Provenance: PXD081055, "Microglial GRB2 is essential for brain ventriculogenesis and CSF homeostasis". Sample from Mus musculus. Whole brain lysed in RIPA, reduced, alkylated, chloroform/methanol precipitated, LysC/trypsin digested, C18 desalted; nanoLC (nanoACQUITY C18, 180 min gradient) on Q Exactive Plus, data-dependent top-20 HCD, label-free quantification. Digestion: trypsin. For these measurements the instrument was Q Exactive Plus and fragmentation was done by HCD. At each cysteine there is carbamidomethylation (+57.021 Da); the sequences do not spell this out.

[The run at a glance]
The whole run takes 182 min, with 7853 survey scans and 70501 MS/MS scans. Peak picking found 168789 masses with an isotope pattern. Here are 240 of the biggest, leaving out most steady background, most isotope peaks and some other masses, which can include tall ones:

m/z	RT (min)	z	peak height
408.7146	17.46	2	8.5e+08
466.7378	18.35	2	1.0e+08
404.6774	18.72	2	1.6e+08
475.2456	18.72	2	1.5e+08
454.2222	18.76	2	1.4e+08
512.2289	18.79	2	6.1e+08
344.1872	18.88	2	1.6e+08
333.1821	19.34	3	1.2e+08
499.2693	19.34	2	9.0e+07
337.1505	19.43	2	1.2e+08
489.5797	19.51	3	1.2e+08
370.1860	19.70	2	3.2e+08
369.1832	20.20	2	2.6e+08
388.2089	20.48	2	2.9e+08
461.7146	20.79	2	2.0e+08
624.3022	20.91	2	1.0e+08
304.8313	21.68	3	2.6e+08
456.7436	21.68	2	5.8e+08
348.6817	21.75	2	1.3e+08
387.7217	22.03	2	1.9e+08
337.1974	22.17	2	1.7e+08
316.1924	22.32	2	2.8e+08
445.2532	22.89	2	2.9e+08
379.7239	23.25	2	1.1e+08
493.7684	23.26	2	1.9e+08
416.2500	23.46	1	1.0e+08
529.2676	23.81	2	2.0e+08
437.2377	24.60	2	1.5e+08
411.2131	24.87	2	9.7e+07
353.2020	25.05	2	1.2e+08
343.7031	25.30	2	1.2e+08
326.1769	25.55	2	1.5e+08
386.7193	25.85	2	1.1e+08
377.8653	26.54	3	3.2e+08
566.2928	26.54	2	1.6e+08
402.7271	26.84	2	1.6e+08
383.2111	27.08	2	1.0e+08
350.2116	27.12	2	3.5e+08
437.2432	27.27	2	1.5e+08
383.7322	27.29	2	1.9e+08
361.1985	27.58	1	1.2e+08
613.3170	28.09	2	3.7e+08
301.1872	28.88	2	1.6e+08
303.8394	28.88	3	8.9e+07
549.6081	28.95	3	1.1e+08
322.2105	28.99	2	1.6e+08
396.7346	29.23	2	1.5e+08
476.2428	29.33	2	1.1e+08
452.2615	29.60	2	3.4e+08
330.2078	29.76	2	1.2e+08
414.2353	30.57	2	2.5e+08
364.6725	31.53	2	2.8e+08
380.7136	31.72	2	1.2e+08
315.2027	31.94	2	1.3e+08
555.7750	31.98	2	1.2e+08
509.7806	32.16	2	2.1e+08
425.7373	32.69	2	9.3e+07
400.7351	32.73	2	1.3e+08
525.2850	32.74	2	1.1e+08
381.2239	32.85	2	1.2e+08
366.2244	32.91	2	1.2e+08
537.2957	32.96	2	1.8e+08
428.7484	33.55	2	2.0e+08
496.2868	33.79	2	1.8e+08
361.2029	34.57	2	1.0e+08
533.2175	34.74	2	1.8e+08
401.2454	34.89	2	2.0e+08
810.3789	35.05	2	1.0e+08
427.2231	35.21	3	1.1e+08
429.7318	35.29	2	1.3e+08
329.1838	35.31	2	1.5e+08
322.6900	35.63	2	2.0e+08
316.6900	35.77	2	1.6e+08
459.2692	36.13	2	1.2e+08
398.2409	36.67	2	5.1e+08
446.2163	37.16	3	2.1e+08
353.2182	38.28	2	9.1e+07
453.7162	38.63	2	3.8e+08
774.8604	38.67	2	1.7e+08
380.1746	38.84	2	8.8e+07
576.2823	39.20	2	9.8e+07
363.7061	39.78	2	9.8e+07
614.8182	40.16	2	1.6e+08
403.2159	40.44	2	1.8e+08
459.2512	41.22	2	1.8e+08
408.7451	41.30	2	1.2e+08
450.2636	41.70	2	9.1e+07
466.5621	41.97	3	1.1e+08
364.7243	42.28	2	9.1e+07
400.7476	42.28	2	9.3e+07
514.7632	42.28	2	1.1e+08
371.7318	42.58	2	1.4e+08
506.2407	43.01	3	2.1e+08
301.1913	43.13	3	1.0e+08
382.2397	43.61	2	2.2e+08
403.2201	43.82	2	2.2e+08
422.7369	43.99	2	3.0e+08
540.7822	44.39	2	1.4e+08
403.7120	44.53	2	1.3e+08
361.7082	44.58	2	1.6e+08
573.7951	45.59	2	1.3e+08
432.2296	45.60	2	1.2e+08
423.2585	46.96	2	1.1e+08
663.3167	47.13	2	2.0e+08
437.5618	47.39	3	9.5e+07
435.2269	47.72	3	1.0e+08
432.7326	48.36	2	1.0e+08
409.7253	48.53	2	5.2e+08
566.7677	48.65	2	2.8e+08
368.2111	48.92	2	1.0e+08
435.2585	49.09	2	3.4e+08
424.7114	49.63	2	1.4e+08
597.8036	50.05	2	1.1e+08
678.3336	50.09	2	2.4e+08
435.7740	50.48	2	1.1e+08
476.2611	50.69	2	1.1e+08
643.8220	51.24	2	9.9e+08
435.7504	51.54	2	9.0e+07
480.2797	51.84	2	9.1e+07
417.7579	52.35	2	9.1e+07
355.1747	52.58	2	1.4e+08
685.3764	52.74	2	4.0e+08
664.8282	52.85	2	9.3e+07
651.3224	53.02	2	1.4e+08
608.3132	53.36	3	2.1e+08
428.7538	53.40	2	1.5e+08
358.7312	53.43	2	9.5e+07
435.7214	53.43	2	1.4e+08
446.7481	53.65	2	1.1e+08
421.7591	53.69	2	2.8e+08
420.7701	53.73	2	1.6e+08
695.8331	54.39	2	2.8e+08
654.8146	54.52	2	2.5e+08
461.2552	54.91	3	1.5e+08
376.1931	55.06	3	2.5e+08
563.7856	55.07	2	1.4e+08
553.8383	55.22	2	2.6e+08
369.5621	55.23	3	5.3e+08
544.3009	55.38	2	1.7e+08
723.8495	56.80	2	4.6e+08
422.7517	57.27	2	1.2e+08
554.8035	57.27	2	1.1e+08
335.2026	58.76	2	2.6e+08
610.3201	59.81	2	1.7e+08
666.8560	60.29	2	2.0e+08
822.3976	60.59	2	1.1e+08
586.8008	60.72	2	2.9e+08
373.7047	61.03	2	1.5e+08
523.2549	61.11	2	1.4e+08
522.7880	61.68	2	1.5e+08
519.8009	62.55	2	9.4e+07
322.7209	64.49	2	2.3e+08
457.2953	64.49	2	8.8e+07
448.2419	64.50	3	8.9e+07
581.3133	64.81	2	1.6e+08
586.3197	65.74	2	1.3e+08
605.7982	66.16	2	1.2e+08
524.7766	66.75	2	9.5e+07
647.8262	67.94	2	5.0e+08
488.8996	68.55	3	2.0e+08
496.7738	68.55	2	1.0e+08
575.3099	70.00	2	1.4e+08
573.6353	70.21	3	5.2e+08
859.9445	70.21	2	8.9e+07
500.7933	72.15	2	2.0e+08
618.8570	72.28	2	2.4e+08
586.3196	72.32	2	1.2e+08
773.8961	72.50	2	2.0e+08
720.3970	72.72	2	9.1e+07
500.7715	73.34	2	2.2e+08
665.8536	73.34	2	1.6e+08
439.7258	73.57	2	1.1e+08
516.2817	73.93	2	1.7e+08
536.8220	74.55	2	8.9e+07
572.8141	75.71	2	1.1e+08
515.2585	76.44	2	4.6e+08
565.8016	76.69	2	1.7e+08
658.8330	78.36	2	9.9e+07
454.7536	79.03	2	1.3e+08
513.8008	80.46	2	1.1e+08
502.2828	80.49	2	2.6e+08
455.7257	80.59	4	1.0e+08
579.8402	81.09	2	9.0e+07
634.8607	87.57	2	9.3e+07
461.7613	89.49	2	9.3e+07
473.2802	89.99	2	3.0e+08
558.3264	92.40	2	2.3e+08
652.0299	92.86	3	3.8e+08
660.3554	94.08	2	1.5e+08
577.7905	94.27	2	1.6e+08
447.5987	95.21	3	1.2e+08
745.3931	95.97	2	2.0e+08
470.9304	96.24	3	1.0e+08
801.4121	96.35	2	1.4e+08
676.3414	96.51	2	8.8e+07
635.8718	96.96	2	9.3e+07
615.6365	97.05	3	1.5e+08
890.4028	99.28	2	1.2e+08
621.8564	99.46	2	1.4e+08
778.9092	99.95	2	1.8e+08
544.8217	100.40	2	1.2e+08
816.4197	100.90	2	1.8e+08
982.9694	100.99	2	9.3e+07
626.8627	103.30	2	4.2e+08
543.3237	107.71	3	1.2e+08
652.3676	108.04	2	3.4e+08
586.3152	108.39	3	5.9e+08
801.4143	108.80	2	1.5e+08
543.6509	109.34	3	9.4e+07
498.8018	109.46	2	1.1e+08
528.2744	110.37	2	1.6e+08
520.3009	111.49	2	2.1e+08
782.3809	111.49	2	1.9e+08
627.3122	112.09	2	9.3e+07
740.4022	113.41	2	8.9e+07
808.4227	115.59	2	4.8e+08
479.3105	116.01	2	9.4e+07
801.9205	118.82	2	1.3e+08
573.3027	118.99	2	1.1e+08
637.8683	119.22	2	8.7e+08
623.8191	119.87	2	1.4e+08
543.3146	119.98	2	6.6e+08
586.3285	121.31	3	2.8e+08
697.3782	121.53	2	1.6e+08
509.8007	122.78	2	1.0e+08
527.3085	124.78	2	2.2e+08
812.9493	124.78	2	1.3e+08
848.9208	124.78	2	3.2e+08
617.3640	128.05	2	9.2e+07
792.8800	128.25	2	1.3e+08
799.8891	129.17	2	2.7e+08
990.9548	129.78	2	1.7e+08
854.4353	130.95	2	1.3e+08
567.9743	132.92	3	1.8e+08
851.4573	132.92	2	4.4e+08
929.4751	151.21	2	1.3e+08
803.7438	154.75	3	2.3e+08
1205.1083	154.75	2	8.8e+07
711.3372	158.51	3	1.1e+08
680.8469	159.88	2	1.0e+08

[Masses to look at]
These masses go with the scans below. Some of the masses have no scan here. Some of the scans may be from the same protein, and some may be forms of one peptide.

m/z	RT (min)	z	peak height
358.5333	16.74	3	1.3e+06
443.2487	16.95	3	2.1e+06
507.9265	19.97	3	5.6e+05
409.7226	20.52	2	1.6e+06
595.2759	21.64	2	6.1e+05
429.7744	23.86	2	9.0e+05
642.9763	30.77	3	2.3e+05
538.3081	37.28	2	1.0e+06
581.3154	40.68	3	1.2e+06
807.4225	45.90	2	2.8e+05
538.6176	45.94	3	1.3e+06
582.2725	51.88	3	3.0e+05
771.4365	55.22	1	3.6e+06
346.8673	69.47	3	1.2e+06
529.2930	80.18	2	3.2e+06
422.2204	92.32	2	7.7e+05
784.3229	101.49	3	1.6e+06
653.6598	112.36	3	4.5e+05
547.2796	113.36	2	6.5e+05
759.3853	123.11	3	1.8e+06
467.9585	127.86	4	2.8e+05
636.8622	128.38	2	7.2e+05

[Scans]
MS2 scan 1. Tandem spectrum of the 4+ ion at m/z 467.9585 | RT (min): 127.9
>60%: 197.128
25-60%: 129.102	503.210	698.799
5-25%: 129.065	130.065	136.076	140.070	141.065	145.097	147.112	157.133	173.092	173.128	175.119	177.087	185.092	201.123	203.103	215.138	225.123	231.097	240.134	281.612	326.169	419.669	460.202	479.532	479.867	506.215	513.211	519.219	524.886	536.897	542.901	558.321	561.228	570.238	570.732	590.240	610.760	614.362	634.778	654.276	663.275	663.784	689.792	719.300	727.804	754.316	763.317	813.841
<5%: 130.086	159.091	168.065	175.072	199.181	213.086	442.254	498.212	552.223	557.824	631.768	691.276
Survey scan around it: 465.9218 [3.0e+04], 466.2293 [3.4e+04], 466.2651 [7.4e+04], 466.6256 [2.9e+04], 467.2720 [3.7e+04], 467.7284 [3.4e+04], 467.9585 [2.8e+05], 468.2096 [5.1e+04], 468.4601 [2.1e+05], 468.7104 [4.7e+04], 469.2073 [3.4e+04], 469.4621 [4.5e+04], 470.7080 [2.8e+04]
Assigned peaks:
y2	177.087
a2	215.138
b2-H2O	225.123
b3-H2O	326.169
y12-H2O++	689.792
y12++	698.799
y13-H2O++	754.316
y13++	763.317
y14++	813.841
Potential peptides:
- ELTEEKETAFEFLSSA with a calcium ion in place of two protons (+37.947 Da); the site is not settled: 0.40
- other: 0.60

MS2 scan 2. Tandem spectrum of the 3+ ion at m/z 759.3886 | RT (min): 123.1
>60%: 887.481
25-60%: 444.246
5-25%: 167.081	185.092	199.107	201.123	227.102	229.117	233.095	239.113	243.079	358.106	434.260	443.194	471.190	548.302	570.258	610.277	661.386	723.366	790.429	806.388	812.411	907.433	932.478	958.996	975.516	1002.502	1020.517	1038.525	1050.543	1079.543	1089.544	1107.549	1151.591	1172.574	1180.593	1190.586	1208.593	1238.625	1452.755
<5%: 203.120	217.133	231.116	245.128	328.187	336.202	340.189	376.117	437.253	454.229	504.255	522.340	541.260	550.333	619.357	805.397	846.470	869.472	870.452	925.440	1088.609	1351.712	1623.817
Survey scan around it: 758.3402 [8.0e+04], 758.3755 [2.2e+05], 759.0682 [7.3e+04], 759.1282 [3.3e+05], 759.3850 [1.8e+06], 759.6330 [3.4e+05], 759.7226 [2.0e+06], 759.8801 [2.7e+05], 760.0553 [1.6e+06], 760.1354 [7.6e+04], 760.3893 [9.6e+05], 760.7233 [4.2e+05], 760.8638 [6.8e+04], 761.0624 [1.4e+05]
Assigned peaks:
internal PE-CO	199.107
internal LS	201.123
internal PE	227.102
a2	233.095
internal HT	239.113
b2-H2O	243.079
internal DIV	328.187
internal VVH	336.202
b3-H2O	358.106
b3	376.117
y4	434.260
internal VVHT	437.253
y8++	444.246
internal PELN	454.229
b4-H2O	471.190
internal PELNS	541.260
y5	548.302
b5-H2O	570.258
y6	661.386
y7	790.429
b7-H2O	806.388
y8-H2O	869.472
y8-NH3	870.452
y8	887.481
b8-H2O	907.433
b8	925.440
b9-H2O	1020.517
b9	1038.525
y9	1050.543
b10-H2O	1107.549
y10	1151.591
b11-H2O	1208.593
y11	1238.625
y12	1351.712
y13	1452.755
Potential peptides:
- EMDIVVHTLSTYPELNSSIK: 0.99
Probable second peptide in the scan: DLQGM[Oxidation]EGEKLPPVPFAQTFGTNLEDRK/4 at m/z 759.13, with b2 229.117, y8 932.478, y9 1079.543, y10 1180.593, y14 1623.817

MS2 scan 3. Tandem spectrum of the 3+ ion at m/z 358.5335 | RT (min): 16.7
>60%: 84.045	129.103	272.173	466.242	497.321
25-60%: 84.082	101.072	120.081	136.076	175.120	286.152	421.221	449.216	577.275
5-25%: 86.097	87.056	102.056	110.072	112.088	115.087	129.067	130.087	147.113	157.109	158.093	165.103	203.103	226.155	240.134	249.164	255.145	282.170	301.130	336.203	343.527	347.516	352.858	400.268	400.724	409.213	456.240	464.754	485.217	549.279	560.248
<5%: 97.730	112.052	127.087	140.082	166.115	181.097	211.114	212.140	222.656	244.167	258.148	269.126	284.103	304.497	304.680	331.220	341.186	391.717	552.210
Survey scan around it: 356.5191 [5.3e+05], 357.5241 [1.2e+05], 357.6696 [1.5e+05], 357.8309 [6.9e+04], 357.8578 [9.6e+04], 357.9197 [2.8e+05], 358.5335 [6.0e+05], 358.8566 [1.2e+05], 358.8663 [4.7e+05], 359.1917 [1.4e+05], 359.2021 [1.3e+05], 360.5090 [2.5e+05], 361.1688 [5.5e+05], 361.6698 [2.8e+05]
Assigned peaks:
E-H2O immonium	84.045
K-NH3 immonium	84.082
Q immonium	101.072
E immonium	102.056
R-NH3 immonium	112.088
Y immonium	136.076
y1-H2O	157.109
y1-NH3	158.093
y1	175.120
internal PK	226.155
y4++	249.164
y2-NH3	255.145
b2-NH3	269.126
y2	272.173
b2	286.152
y5-NH3++	304.680
precursor-NH3+++	352.858
y3	400.268
a3	421.221
b3	449.216
y4	497.321
a4	549.279
b4-NH3	560.248
b4	577.275
Potential peptides:
- REYQPKPR: 0.99

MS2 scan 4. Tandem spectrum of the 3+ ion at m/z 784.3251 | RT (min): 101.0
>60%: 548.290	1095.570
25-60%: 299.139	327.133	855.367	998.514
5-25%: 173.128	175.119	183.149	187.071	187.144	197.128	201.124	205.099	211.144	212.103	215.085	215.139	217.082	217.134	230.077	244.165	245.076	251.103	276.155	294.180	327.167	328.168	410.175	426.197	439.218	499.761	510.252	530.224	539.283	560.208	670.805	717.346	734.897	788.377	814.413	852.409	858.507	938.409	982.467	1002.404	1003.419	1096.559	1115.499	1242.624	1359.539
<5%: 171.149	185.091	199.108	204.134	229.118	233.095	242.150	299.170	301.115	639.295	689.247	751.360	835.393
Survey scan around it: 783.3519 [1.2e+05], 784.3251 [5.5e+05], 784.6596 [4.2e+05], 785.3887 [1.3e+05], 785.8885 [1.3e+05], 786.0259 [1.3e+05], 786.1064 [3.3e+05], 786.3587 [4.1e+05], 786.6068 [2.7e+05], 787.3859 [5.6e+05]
Assigned peaks:
a2	205.099
b2-H2O	215.085
b2	233.095
y2	276.155
b3-H2O	328.168
y3	439.218
y4	510.252
b5-H2O	530.224
y5	639.295
y7	855.367
y8-CH4SO	938.409
y8	1002.404
y9	1115.499
y11	1359.539
Potential peptides:
- MTLSDPSEMDELM[Oxidation]SEEAYEK: 0.90

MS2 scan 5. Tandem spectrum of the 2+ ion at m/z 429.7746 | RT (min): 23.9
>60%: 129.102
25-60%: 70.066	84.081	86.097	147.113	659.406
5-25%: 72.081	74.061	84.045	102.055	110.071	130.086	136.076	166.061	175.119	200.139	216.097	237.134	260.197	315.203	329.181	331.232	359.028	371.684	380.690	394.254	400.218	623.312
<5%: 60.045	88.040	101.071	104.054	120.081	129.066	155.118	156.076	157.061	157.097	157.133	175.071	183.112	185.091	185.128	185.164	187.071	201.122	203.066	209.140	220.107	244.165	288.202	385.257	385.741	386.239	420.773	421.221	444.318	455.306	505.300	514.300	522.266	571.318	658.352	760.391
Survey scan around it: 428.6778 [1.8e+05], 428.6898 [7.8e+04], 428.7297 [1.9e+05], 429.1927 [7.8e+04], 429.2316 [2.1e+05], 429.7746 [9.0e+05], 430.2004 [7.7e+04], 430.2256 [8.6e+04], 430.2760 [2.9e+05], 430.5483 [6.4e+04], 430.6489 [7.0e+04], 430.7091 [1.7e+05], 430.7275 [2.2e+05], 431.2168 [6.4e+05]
Assigned peaks:
S immonium	60.045
Q-NH3 immonium	84.045
K-NH3 immonium	84.081
L/I immonium	86.097
Q immonium	101.071
y1-H2O	129.102
y1-NH3	130.086
y1	147.113
b2-NH3	183.112
b2	200.139
y2	260.197
internal SQI	329.181
y3	331.232
y7-NH3++	385.741
y7++	394.254
internal SQIA	400.218
y4	444.318
y6	659.406
Potential peptides:
- AKSQIALK: 0.99

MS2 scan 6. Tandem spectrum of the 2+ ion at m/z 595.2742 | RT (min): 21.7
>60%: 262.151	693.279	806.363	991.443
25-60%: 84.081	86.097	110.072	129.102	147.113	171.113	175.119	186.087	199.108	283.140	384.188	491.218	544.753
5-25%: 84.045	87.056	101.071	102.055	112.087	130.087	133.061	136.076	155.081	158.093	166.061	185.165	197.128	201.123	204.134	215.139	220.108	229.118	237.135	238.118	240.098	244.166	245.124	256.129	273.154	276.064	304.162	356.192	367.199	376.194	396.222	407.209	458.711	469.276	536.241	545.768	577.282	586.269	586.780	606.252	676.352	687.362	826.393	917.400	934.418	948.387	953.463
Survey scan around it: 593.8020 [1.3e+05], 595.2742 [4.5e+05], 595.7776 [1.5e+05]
Assigned peaks:
Q-NH3 immonium	84.045
L/I immonium	86.097
N immonium	87.056
Q immonium	101.071
R-NH3 immonium	112.087
internal PG	155.081
y1-NH3	158.093
a2	171.113
y1	175.119
internal GQ	186.087
b2	199.108
internal LS	201.123
b3-H2O	238.118
y2-NH3	245.124
b3	256.129
y2	262.151
internal PGQ	283.140
a4	356.192
y3	376.194
b4	384.188
internal PGQL	396.222
y8-H2O++	458.711
y4	491.218
y10-NH3++	536.241
y10++	544.753
precursor-H2O++	586.269
y5	606.252
y6	693.279
y7	806.363
y8-NH3	917.400
y8	934.418
y9	991.443
Potential peptides:
- TPGQLSDN[Deamidated]NSR: 0.60
- TPGQLSDNN[Deamidated]SR: 0.40

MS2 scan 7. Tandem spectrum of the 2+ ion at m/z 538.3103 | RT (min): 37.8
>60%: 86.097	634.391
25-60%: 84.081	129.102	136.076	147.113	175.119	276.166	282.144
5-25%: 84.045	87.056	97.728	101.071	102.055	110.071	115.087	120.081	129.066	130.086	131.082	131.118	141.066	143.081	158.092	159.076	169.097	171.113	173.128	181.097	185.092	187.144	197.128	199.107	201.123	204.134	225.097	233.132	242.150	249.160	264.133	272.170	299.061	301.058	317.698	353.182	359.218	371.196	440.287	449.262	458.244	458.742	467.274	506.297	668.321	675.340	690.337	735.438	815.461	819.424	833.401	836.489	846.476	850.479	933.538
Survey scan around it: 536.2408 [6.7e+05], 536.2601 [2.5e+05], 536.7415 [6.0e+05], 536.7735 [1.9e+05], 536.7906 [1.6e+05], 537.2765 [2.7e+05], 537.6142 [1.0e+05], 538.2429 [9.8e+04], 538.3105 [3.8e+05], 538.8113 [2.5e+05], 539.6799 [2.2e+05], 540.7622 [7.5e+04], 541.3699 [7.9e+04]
Assigned peaks:
K-NH3 immonium	84.081
a2	115.087
y1-H2O	129.102
y1-NH3	130.086
b2	143.081
y1	147.113
y6++	317.698
y7-H2O++	359.218
y4	440.287
y9++	467.274
y6	634.391
y7	735.438
y8	836.489
y9	933.538
Potential peptides:
- AAPTTPPPPVK: 0.99

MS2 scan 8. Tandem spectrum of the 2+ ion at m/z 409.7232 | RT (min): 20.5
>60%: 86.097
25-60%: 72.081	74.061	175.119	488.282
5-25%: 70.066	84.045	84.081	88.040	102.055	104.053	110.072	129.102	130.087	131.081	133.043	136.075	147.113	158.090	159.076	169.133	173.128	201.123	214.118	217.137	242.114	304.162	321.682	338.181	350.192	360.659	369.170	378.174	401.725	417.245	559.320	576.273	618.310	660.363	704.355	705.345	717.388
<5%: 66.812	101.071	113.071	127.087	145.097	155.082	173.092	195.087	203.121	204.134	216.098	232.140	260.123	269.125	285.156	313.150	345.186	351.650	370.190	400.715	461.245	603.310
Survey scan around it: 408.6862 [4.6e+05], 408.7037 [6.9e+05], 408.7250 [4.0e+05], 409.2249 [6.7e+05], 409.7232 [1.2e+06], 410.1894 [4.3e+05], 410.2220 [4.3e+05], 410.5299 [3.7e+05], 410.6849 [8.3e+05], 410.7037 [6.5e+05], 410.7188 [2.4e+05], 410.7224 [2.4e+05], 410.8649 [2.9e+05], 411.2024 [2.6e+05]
Assigned peaks:
a1	74.061
E-H2O immonium	84.045
L/I immonium	86.097
E immonium	102.055
a2	131.081
internal TA-CO	145.097
internal TA-H2O	155.082
y1-NH3	158.090
b2	159.076
internal TA	173.092
y1	175.119
b3-H2O	242.114
b3	260.123
y2	304.162
b4-H2O	313.150
y6-H2O++	321.682
y7-H2O++	350.192
precursor-H2O++	400.715
y3	417.245
y4	488.282
y5	559.320
y6	660.363
y7	717.388
Potential peptides:
- TGTAAIER: 0.99

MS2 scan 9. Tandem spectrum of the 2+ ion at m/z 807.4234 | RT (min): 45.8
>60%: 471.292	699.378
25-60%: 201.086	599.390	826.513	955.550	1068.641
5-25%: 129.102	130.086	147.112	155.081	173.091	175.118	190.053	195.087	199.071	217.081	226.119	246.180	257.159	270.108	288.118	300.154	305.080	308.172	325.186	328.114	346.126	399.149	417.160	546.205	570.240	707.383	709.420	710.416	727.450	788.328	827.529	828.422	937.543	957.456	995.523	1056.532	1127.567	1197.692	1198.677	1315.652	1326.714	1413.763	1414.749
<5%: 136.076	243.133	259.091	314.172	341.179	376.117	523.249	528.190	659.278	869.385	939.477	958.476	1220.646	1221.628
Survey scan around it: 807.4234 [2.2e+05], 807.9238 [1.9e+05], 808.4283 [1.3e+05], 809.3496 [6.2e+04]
Assigned peaks:
y1-H2O	129.102
y1-NH3	130.086
y1	147.112
a2	173.091
internal ES-H2O	199.071
b2	201.086
internal ES	217.081
internal PQ	226.119
internal EL	243.133
y2	246.180
internal QK	257.159
internal EE	259.091
b3-H2O	270.108
b3	288.118
internal PQV	325.186
internal ESE-H2O	328.114
internal ESE	346.126
b4-H2O	399.149
b4	417.160
y4	471.292
b5-H2O	528.190
b5	546.205
y5	599.390
b6	659.278
y12++	707.383
y6-NH3	710.416
y6	727.450
b7	788.328
y7	826.513
b8-H2O	869.385
y8-H2O	937.543
y8	955.550
y9	1068.641
y10	1197.692
y11	1326.714
y12	1413.763
Potential peptides:
- AESEELEVQKPQVK: 0.99
Probable second peptide in the scan: EAVSTAVEEPPTTQR/2 at m/z 807.90, with y1 175.118, b3 300.154, y6 699.378, y7 828.422, y8 957.456, y9 1056.532, y10 1127.567, y12 1315.652

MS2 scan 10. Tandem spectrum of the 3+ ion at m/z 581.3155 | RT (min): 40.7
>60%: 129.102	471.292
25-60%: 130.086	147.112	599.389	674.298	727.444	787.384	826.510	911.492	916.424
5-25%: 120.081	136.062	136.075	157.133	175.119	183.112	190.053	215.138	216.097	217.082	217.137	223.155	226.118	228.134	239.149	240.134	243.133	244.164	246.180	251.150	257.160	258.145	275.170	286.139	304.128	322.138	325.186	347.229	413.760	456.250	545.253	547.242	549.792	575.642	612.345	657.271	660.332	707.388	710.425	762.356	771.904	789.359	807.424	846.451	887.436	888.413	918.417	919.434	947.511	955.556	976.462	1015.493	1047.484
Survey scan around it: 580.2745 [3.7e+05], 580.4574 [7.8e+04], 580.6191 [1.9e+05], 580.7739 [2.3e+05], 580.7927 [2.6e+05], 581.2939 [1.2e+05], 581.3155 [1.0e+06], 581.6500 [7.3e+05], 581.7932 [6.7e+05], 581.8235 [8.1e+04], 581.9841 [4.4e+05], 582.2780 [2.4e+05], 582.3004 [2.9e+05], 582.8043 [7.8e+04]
Compared with scan 9, this peptide measures about 128.09 Da heavier. Recurring here: that scan's y1, y2, y4, y5, y6, y7, y8 and y12++. Shifted by that mass: scan 9's b4 to 545.253 (b5 here), b5 to 674.298 (b6 here), b6 to 787.384 (b7 here), b7 to 916.424 (b8 here).
Assigned peaks:
y1-H2O	129.102
y1-NH3	130.086
y1	147.112
b2-NH3	183.112
internal EL-CO	215.138
internal ES	217.082
internal PQ	226.118
internal VQ	228.134
internal EL	243.133
y2	246.180
internal QK	257.160
internal PQV	325.186
y7++	413.760
y4	471.292
b5	545.253
precursor-NH3+++	575.642
y5	599.389
b6-NH3	657.271
b6	674.298
y12++	707.388
y6-NH3	710.425
y6	727.444
y13++	771.904
b7	787.384
y14++	807.424
y7	826.510
b8	916.424
y8	955.556
b9	1015.493
Potential peptides:
- KAESEELEVQKPQVK: 0.99

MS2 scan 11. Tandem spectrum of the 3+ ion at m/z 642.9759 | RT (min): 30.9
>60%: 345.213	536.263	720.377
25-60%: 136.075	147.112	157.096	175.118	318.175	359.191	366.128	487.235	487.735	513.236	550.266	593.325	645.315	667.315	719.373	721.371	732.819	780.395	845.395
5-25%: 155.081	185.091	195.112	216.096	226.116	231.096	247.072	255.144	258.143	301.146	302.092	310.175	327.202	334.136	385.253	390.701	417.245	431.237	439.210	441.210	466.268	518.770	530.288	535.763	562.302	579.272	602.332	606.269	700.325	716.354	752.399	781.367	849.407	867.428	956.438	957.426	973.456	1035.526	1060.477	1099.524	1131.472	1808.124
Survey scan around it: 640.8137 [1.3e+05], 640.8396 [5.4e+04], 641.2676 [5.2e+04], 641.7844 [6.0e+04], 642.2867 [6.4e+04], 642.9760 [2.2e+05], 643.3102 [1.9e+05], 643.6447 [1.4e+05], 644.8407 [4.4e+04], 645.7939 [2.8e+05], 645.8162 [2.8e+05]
Assigned peaks:
y1	147.112
internal GLS	258.143
y3-H2O	327.202
y3	345.213
b8++	390.701
y9++	487.235
b5	513.236
y5	530.288
y6	645.315
b7	667.315
y7	716.354
a8	752.399
b8	780.395
y8	845.395
b9-H2O	849.407
b9	867.428
y9-NH3	956.438
y9	973.456
y10	1060.477
Potential peptides:
- GRDPSPGLSSQEAN[Deamidated]GQPTK: 0.99

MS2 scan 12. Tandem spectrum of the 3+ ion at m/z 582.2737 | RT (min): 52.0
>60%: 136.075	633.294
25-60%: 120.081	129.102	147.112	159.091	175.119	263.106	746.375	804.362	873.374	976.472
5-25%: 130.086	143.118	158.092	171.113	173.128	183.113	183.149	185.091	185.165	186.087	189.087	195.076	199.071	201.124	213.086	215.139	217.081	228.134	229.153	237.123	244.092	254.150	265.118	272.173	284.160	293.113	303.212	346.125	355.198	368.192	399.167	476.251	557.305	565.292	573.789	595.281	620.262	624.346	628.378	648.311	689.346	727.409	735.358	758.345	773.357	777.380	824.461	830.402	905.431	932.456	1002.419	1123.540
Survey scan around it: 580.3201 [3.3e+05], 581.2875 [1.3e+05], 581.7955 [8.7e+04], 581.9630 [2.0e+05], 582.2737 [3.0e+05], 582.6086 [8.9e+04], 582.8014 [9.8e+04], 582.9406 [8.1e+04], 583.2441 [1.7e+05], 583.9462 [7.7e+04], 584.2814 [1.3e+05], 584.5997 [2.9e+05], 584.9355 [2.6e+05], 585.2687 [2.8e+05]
Assigned peaks:
F immonium	120.081
Y immonium	136.075
y1-NH3	158.092
a2	173.128
y1	175.119
b2-H2O	183.113
b2	201.124
y2	303.212
internal SEE	346.125
y6	777.380
y7	905.431
y8	976.472
y9	1123.540
Potential peptides:
- ISEEYFAQTDEEKR: 0.99

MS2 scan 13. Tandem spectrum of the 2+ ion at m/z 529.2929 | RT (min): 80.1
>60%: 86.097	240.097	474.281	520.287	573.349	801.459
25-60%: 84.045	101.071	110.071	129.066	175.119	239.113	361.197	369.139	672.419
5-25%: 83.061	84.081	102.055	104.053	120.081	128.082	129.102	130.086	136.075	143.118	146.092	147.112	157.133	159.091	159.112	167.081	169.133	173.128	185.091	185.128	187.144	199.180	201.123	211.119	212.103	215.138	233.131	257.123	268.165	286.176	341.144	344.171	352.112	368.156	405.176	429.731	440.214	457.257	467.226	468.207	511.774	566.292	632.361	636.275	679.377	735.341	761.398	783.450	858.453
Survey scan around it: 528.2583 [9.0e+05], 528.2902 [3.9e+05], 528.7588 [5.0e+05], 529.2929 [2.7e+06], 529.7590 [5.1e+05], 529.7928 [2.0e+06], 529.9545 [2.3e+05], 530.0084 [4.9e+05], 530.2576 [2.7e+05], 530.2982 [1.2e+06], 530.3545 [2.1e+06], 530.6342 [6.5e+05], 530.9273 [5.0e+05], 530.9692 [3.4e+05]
Assigned peaks:
E-H2O immonium	84.045
L/I immonium	86.097
a1	101.071
E immonium	102.055
W immonium	159.091
y1	175.119
b2-H2O	239.113
b2-NH3	240.097
b2	257.123
y2-NH3	344.171
y2	361.197
b3-H2O	368.156
b3-NH3	369.139
y3-NH3	457.257
b4-H2O	467.226
b4-NH3	468.207
y3	474.281
precursor-H2O++	520.287
b5-H2O	566.292
y4	573.349
y5	672.419
b6-H2O	679.377
y6-H2O	783.450
y6	801.459
Potential peptides:
- QQEVVLWR: 0.99

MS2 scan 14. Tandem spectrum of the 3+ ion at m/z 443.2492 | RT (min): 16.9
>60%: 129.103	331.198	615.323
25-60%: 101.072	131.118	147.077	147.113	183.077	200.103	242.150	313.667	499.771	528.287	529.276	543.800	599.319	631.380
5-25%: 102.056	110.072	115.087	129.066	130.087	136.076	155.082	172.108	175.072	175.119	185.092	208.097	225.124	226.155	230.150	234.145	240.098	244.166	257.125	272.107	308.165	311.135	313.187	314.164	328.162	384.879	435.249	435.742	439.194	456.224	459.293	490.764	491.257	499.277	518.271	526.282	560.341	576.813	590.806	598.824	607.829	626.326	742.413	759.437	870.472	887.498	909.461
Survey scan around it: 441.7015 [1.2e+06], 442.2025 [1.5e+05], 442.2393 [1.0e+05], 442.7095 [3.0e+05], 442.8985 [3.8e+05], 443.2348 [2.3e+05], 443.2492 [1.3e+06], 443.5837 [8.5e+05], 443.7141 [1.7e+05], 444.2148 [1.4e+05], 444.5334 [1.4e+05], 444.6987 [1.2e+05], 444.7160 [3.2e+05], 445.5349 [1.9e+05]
Assigned peaks:
Q immonium	101.072
y1-H2O	129.103
y1-NH3	130.087
y1	147.113
internal QA-CO	172.108
internal PS	185.092
internal QA	200.103
b2-NH3	225.124
internal KP	226.155
y4++	230.150
y2	234.145
b2	242.150
internal QQ	257.125
b3	313.187
internal QAQ	328.162
y3	331.198
y8-H2O++	435.249
y8-NH3++	435.742
internal QAQQ	456.224
y4	459.293
b9-NH3++	490.764
b9++	499.277
y9-NH3++	499.771
y10++	543.800
y5	560.341
y11-H2O++	598.824
y11-NH3++	599.319
y11++	607.829
y6	631.380
y7-NH3	742.413
y7	759.437
y8-NH3	870.472
y8	887.498
Potential peptides:
- IQAQQQATKPSK: 0.99

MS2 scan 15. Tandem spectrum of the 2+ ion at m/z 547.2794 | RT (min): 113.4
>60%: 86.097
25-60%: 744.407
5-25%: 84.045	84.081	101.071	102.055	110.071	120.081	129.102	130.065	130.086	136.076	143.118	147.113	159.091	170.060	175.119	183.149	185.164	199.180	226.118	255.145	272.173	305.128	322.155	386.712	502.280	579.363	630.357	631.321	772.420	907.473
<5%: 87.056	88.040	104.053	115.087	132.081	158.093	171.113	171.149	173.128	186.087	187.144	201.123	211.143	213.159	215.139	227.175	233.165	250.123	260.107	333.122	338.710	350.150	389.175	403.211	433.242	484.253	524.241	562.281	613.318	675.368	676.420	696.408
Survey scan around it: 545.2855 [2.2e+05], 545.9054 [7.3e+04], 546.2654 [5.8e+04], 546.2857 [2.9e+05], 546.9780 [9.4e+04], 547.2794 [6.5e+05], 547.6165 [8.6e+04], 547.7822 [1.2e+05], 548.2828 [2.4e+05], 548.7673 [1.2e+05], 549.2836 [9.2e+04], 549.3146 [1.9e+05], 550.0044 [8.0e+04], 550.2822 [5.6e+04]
Assigned peaks:
E-H2O immonium	84.045
L/I immonium	86.097
E immonium	102.055
M immonium	104.053
Y immonium	136.076
y1-NH3	158.093
W immonium	159.091
y1	175.119
y2-NH3	255.145
y2	272.173
a2	322.155
b2	350.150
y3	403.211
y4	502.280
y5-H2O	613.318
y5	631.321
y6	744.407
y7	907.473
Potential peptides:
- WYLEVMPR: 0.99

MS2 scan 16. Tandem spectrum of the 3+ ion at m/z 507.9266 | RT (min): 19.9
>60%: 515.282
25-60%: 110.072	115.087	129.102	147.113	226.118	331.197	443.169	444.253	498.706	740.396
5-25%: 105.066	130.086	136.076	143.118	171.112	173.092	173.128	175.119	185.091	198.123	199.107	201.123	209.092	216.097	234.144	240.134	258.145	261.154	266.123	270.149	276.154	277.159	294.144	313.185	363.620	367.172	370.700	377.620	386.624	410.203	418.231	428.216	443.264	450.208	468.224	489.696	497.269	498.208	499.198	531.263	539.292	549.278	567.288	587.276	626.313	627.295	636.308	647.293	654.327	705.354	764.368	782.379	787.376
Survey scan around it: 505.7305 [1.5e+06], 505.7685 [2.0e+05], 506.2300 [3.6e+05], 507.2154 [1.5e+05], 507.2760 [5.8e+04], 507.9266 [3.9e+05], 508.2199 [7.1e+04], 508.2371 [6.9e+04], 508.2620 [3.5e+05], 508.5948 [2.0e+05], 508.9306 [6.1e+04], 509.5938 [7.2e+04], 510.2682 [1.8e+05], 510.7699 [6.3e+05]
Assigned peaks:
H immonium	110.072
y1-H2O	129.102
y1-NH3	130.086
y1	147.113
internal TV-CO	173.128
internal PS	185.091
internal QP-CO	198.123
internal TV	201.123
internal SQ	216.097
internal QP	226.118
y2	234.144
y5++	258.145
b3	266.123
y3-H2O	313.185
y3	331.197
b4	367.172
y7++	370.700
internal PQPS	410.203
y4	418.231
b5-H2O	450.208
b5	468.224
y5-H2O	497.269
y5	515.282
a6	539.292
b6-H2O	549.278
b6	567.288
y6-NH3	626.313
b7-H2O	636.308
y7	740.396
b8-H2O	764.368
b8	782.379
Potential peptides:
- GAHTTVSQPQPSPSK: 0.99

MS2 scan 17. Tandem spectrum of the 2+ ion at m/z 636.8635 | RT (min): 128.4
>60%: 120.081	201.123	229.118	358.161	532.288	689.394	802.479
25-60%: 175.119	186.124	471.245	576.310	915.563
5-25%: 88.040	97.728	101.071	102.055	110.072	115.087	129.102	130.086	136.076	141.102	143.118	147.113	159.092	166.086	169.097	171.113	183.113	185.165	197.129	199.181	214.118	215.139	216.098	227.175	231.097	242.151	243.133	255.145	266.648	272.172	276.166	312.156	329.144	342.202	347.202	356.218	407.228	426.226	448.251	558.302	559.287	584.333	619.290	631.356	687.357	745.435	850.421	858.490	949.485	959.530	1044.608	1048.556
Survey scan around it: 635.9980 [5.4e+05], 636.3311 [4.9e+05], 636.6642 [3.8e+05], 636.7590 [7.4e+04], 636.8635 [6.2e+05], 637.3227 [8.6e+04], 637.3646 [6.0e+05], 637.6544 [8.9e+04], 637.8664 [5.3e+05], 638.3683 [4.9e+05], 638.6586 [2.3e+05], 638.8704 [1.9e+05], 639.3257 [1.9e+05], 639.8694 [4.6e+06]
Assigned peaks:
a1	88.040
Q immonium	101.071
E immonium	102.055
y1	175.119
internal LL-CO	199.181
a2	201.123
internal LE-CO	215.139
internal LL	227.175
b2	229.118
internal IQ	242.151
internal LE	243.133
y2	276.166
y3	347.202
internal LEL	356.218
b3	358.161
y4	448.251
b4	471.245
y5-H2O	558.302
y5-NH3	559.287
y5	576.310
b5	584.333
y6	689.394
y7	802.479
y8	915.563
y9	1044.608
Potential peptides:
- DLELLIQTATR: 0.99

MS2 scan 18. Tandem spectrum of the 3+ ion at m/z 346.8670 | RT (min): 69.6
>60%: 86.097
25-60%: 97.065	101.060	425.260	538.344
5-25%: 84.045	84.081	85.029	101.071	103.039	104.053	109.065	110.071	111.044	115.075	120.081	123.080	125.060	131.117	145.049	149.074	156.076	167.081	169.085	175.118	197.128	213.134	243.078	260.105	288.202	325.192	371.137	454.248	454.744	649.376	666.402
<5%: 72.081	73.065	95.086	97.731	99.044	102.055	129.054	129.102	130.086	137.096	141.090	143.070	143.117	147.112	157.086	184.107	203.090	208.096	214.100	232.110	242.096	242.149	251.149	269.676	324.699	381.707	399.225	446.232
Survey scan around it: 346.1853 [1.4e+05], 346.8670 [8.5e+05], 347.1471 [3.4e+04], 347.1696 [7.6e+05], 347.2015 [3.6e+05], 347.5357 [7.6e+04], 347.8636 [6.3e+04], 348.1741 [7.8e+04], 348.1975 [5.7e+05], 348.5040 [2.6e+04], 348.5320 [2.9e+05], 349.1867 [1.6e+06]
Assigned peaks:
Q-NH3 immonium	84.045
L/I immonium	86.097
Q immonium	101.071
M immonium	104.053
H immonium	110.071
y1	175.118
y3++	213.134
internal QM-CO	232.110
b2	242.149
internal LH	251.149
internal QM	260.105
y4++	269.676
y2	288.202
y5-NH3++	325.192
y6++	399.225
y3	425.260
y7-NH3++	454.744
y4	538.344
y5-NH3	649.376
y5	666.402
Potential peptides:
- LQMQLHLR: 0.99

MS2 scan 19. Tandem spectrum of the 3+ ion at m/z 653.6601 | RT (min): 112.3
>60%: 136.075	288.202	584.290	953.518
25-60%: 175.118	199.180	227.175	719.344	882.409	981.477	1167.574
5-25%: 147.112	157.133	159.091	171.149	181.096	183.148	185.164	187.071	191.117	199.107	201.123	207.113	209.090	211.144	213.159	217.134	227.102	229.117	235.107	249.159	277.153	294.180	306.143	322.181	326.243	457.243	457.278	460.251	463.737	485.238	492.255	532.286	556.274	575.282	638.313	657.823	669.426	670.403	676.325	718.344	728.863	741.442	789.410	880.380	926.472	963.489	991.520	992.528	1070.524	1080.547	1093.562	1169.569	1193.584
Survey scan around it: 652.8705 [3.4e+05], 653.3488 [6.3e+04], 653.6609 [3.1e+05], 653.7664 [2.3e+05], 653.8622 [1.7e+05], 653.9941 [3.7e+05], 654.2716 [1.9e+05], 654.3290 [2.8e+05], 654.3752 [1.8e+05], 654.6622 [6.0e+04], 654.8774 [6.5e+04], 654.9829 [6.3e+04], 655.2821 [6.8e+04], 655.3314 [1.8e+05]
Assigned peaks:
Y immonium	136.075
y1	175.118
internal PL-CO	183.148
a2	199.107
internal DL-CO	201.123
internal YA-CO	207.113
b2-H2O	209.090
internal PL	211.144
b2	227.102
internal DL	229.117
internal YA	235.107
internal LY-CO	249.159
internal LY	277.153
y2	288.202
internal YAA	306.143
y4	460.251
y8++	463.737
b4-H2O	485.238
internal PGSHL	492.255
b5-H2O	556.274
y5	575.282
y11++	584.290
y12++	657.823
y6	676.325
y14++	728.863
y7	789.410
y8	926.472
y10	1070.524
y11	1167.574
Potential peptides:
- EPLYAAFPGSHLTN[Deamidated]GDLR: 0.99

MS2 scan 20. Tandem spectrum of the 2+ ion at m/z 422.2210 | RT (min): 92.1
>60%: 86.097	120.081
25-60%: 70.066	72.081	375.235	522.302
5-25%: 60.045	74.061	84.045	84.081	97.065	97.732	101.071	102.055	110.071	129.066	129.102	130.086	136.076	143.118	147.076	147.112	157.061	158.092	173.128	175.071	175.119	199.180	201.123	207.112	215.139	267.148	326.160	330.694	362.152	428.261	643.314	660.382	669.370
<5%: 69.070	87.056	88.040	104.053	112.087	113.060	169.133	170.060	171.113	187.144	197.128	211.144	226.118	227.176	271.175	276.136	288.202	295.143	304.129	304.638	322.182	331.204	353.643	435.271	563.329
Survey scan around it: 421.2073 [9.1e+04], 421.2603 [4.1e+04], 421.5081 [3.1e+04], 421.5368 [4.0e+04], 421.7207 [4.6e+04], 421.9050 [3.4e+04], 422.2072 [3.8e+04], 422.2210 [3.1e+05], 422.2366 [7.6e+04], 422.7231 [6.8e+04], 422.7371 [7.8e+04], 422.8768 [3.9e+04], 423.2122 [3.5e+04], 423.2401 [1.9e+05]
Assigned peaks:
a1	60.045
L/I immonium	86.097
R-NH3 immonium	112.087
F immonium	120.081
a2	147.076
b2-H2O	157.061
y1-NH3	158.092
internal SL-CO	173.128
b2	175.071
y1	175.119
internal SL	201.123
internal FF-CO	267.148
y2-NH3	271.175
y2	288.202
internal FF	295.143
b3-H2O	304.129
y3	375.235
y4	522.302
y5	669.370
Potential peptides:
- SSFFSLR: 0.99

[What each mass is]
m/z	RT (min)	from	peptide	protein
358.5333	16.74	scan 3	REYQPKPR	Sh3gl2
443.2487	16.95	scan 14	IQAQQQATKPSK	Srcin1
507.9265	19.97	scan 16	GAHTTVSQPQPSPSK	Nckipsd
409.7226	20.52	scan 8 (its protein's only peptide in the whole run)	TGTAAIER	Rell2 (rests on one peptide)
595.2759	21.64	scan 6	TPGQLSDN[Deamidated]NSR (site uncertain)	Vps26b
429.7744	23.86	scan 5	AKSQIALK	Mdh1
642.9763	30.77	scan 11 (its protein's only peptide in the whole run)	GRDPSPGLSSQEAN[Deamidated]GQPTK	Rell2 (rests on one peptide)
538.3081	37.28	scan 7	AAPTTPPPPVK	Nckipsd
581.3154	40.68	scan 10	KAESEELEVQKPQVK	Srcin1
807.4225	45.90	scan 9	AESEELEVQKPQVK	Srcin1
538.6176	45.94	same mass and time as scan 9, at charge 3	AESEELEVQKPQVK	Srcin1
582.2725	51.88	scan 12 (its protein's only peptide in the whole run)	ISEEYFAQTDEEKR	Pde8b (rests on one peptide)
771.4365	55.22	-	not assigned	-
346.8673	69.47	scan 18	LQMQLHLR	Srcin1
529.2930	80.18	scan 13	QQEVVLWR	Vps26b
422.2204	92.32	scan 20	SSFFSLR	Dgkg
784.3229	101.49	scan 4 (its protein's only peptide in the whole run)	MTLSDPSEMDELM[Oxidation]SEEAYEK	Gcsh (rests on one peptide)
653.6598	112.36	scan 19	EPLYAAFPGSHLTN[Deamidated]GDLR	Srcin1
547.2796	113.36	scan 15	WYLEVMPR	Dgkg
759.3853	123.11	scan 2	EMDIVVHTLSTYPELNSSIK	Vps26b
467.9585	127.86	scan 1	ELTEEKETAFEFLSSA and a calcium ion in place of two protons (+37.947 Da), position not fixed by the fragments (only a guess)	Mdh1, if the peptide is right
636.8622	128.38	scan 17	DLELLIQTATR	Nucb1

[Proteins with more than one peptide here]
- Scans 2, 6 and 13: 3 peptides of Vacuolar protein sorting-associated protein 26B (Vps26b, Q8C0E2). These scans cover residues 144-163, 287-294 and 325-335 of its 336 residues.
- Scans 7 and 16: 2 peptides of NCK-interacting protein with SH3 domain (Nckipsd, Q9ESJ4). These scans cover residues 170-180 and 243-257 of its 714 residues.
- Scans 8 and 11: 2 peptides of RELT-like protein 2 (Rell2, Q8BRJ3). These scans cover residues 214-221 and 268-286 of its 303 residues.
- Scans 9, 10, 14, 18 and 19: 5 peptides of SRC kinase signaling inhibitor 1 (Srcin1, Q9QWI6). These scans cover residues 329-346, 715-722, 1107-1121 and 1201-1212 of its 1250 residues.
- Scans 15 and 20: 2 peptides of Diacylglycerol kinase gamma (Dgkg, Q91WG7). These scans cover residues 555-562 and 775-781 of its 788 residues.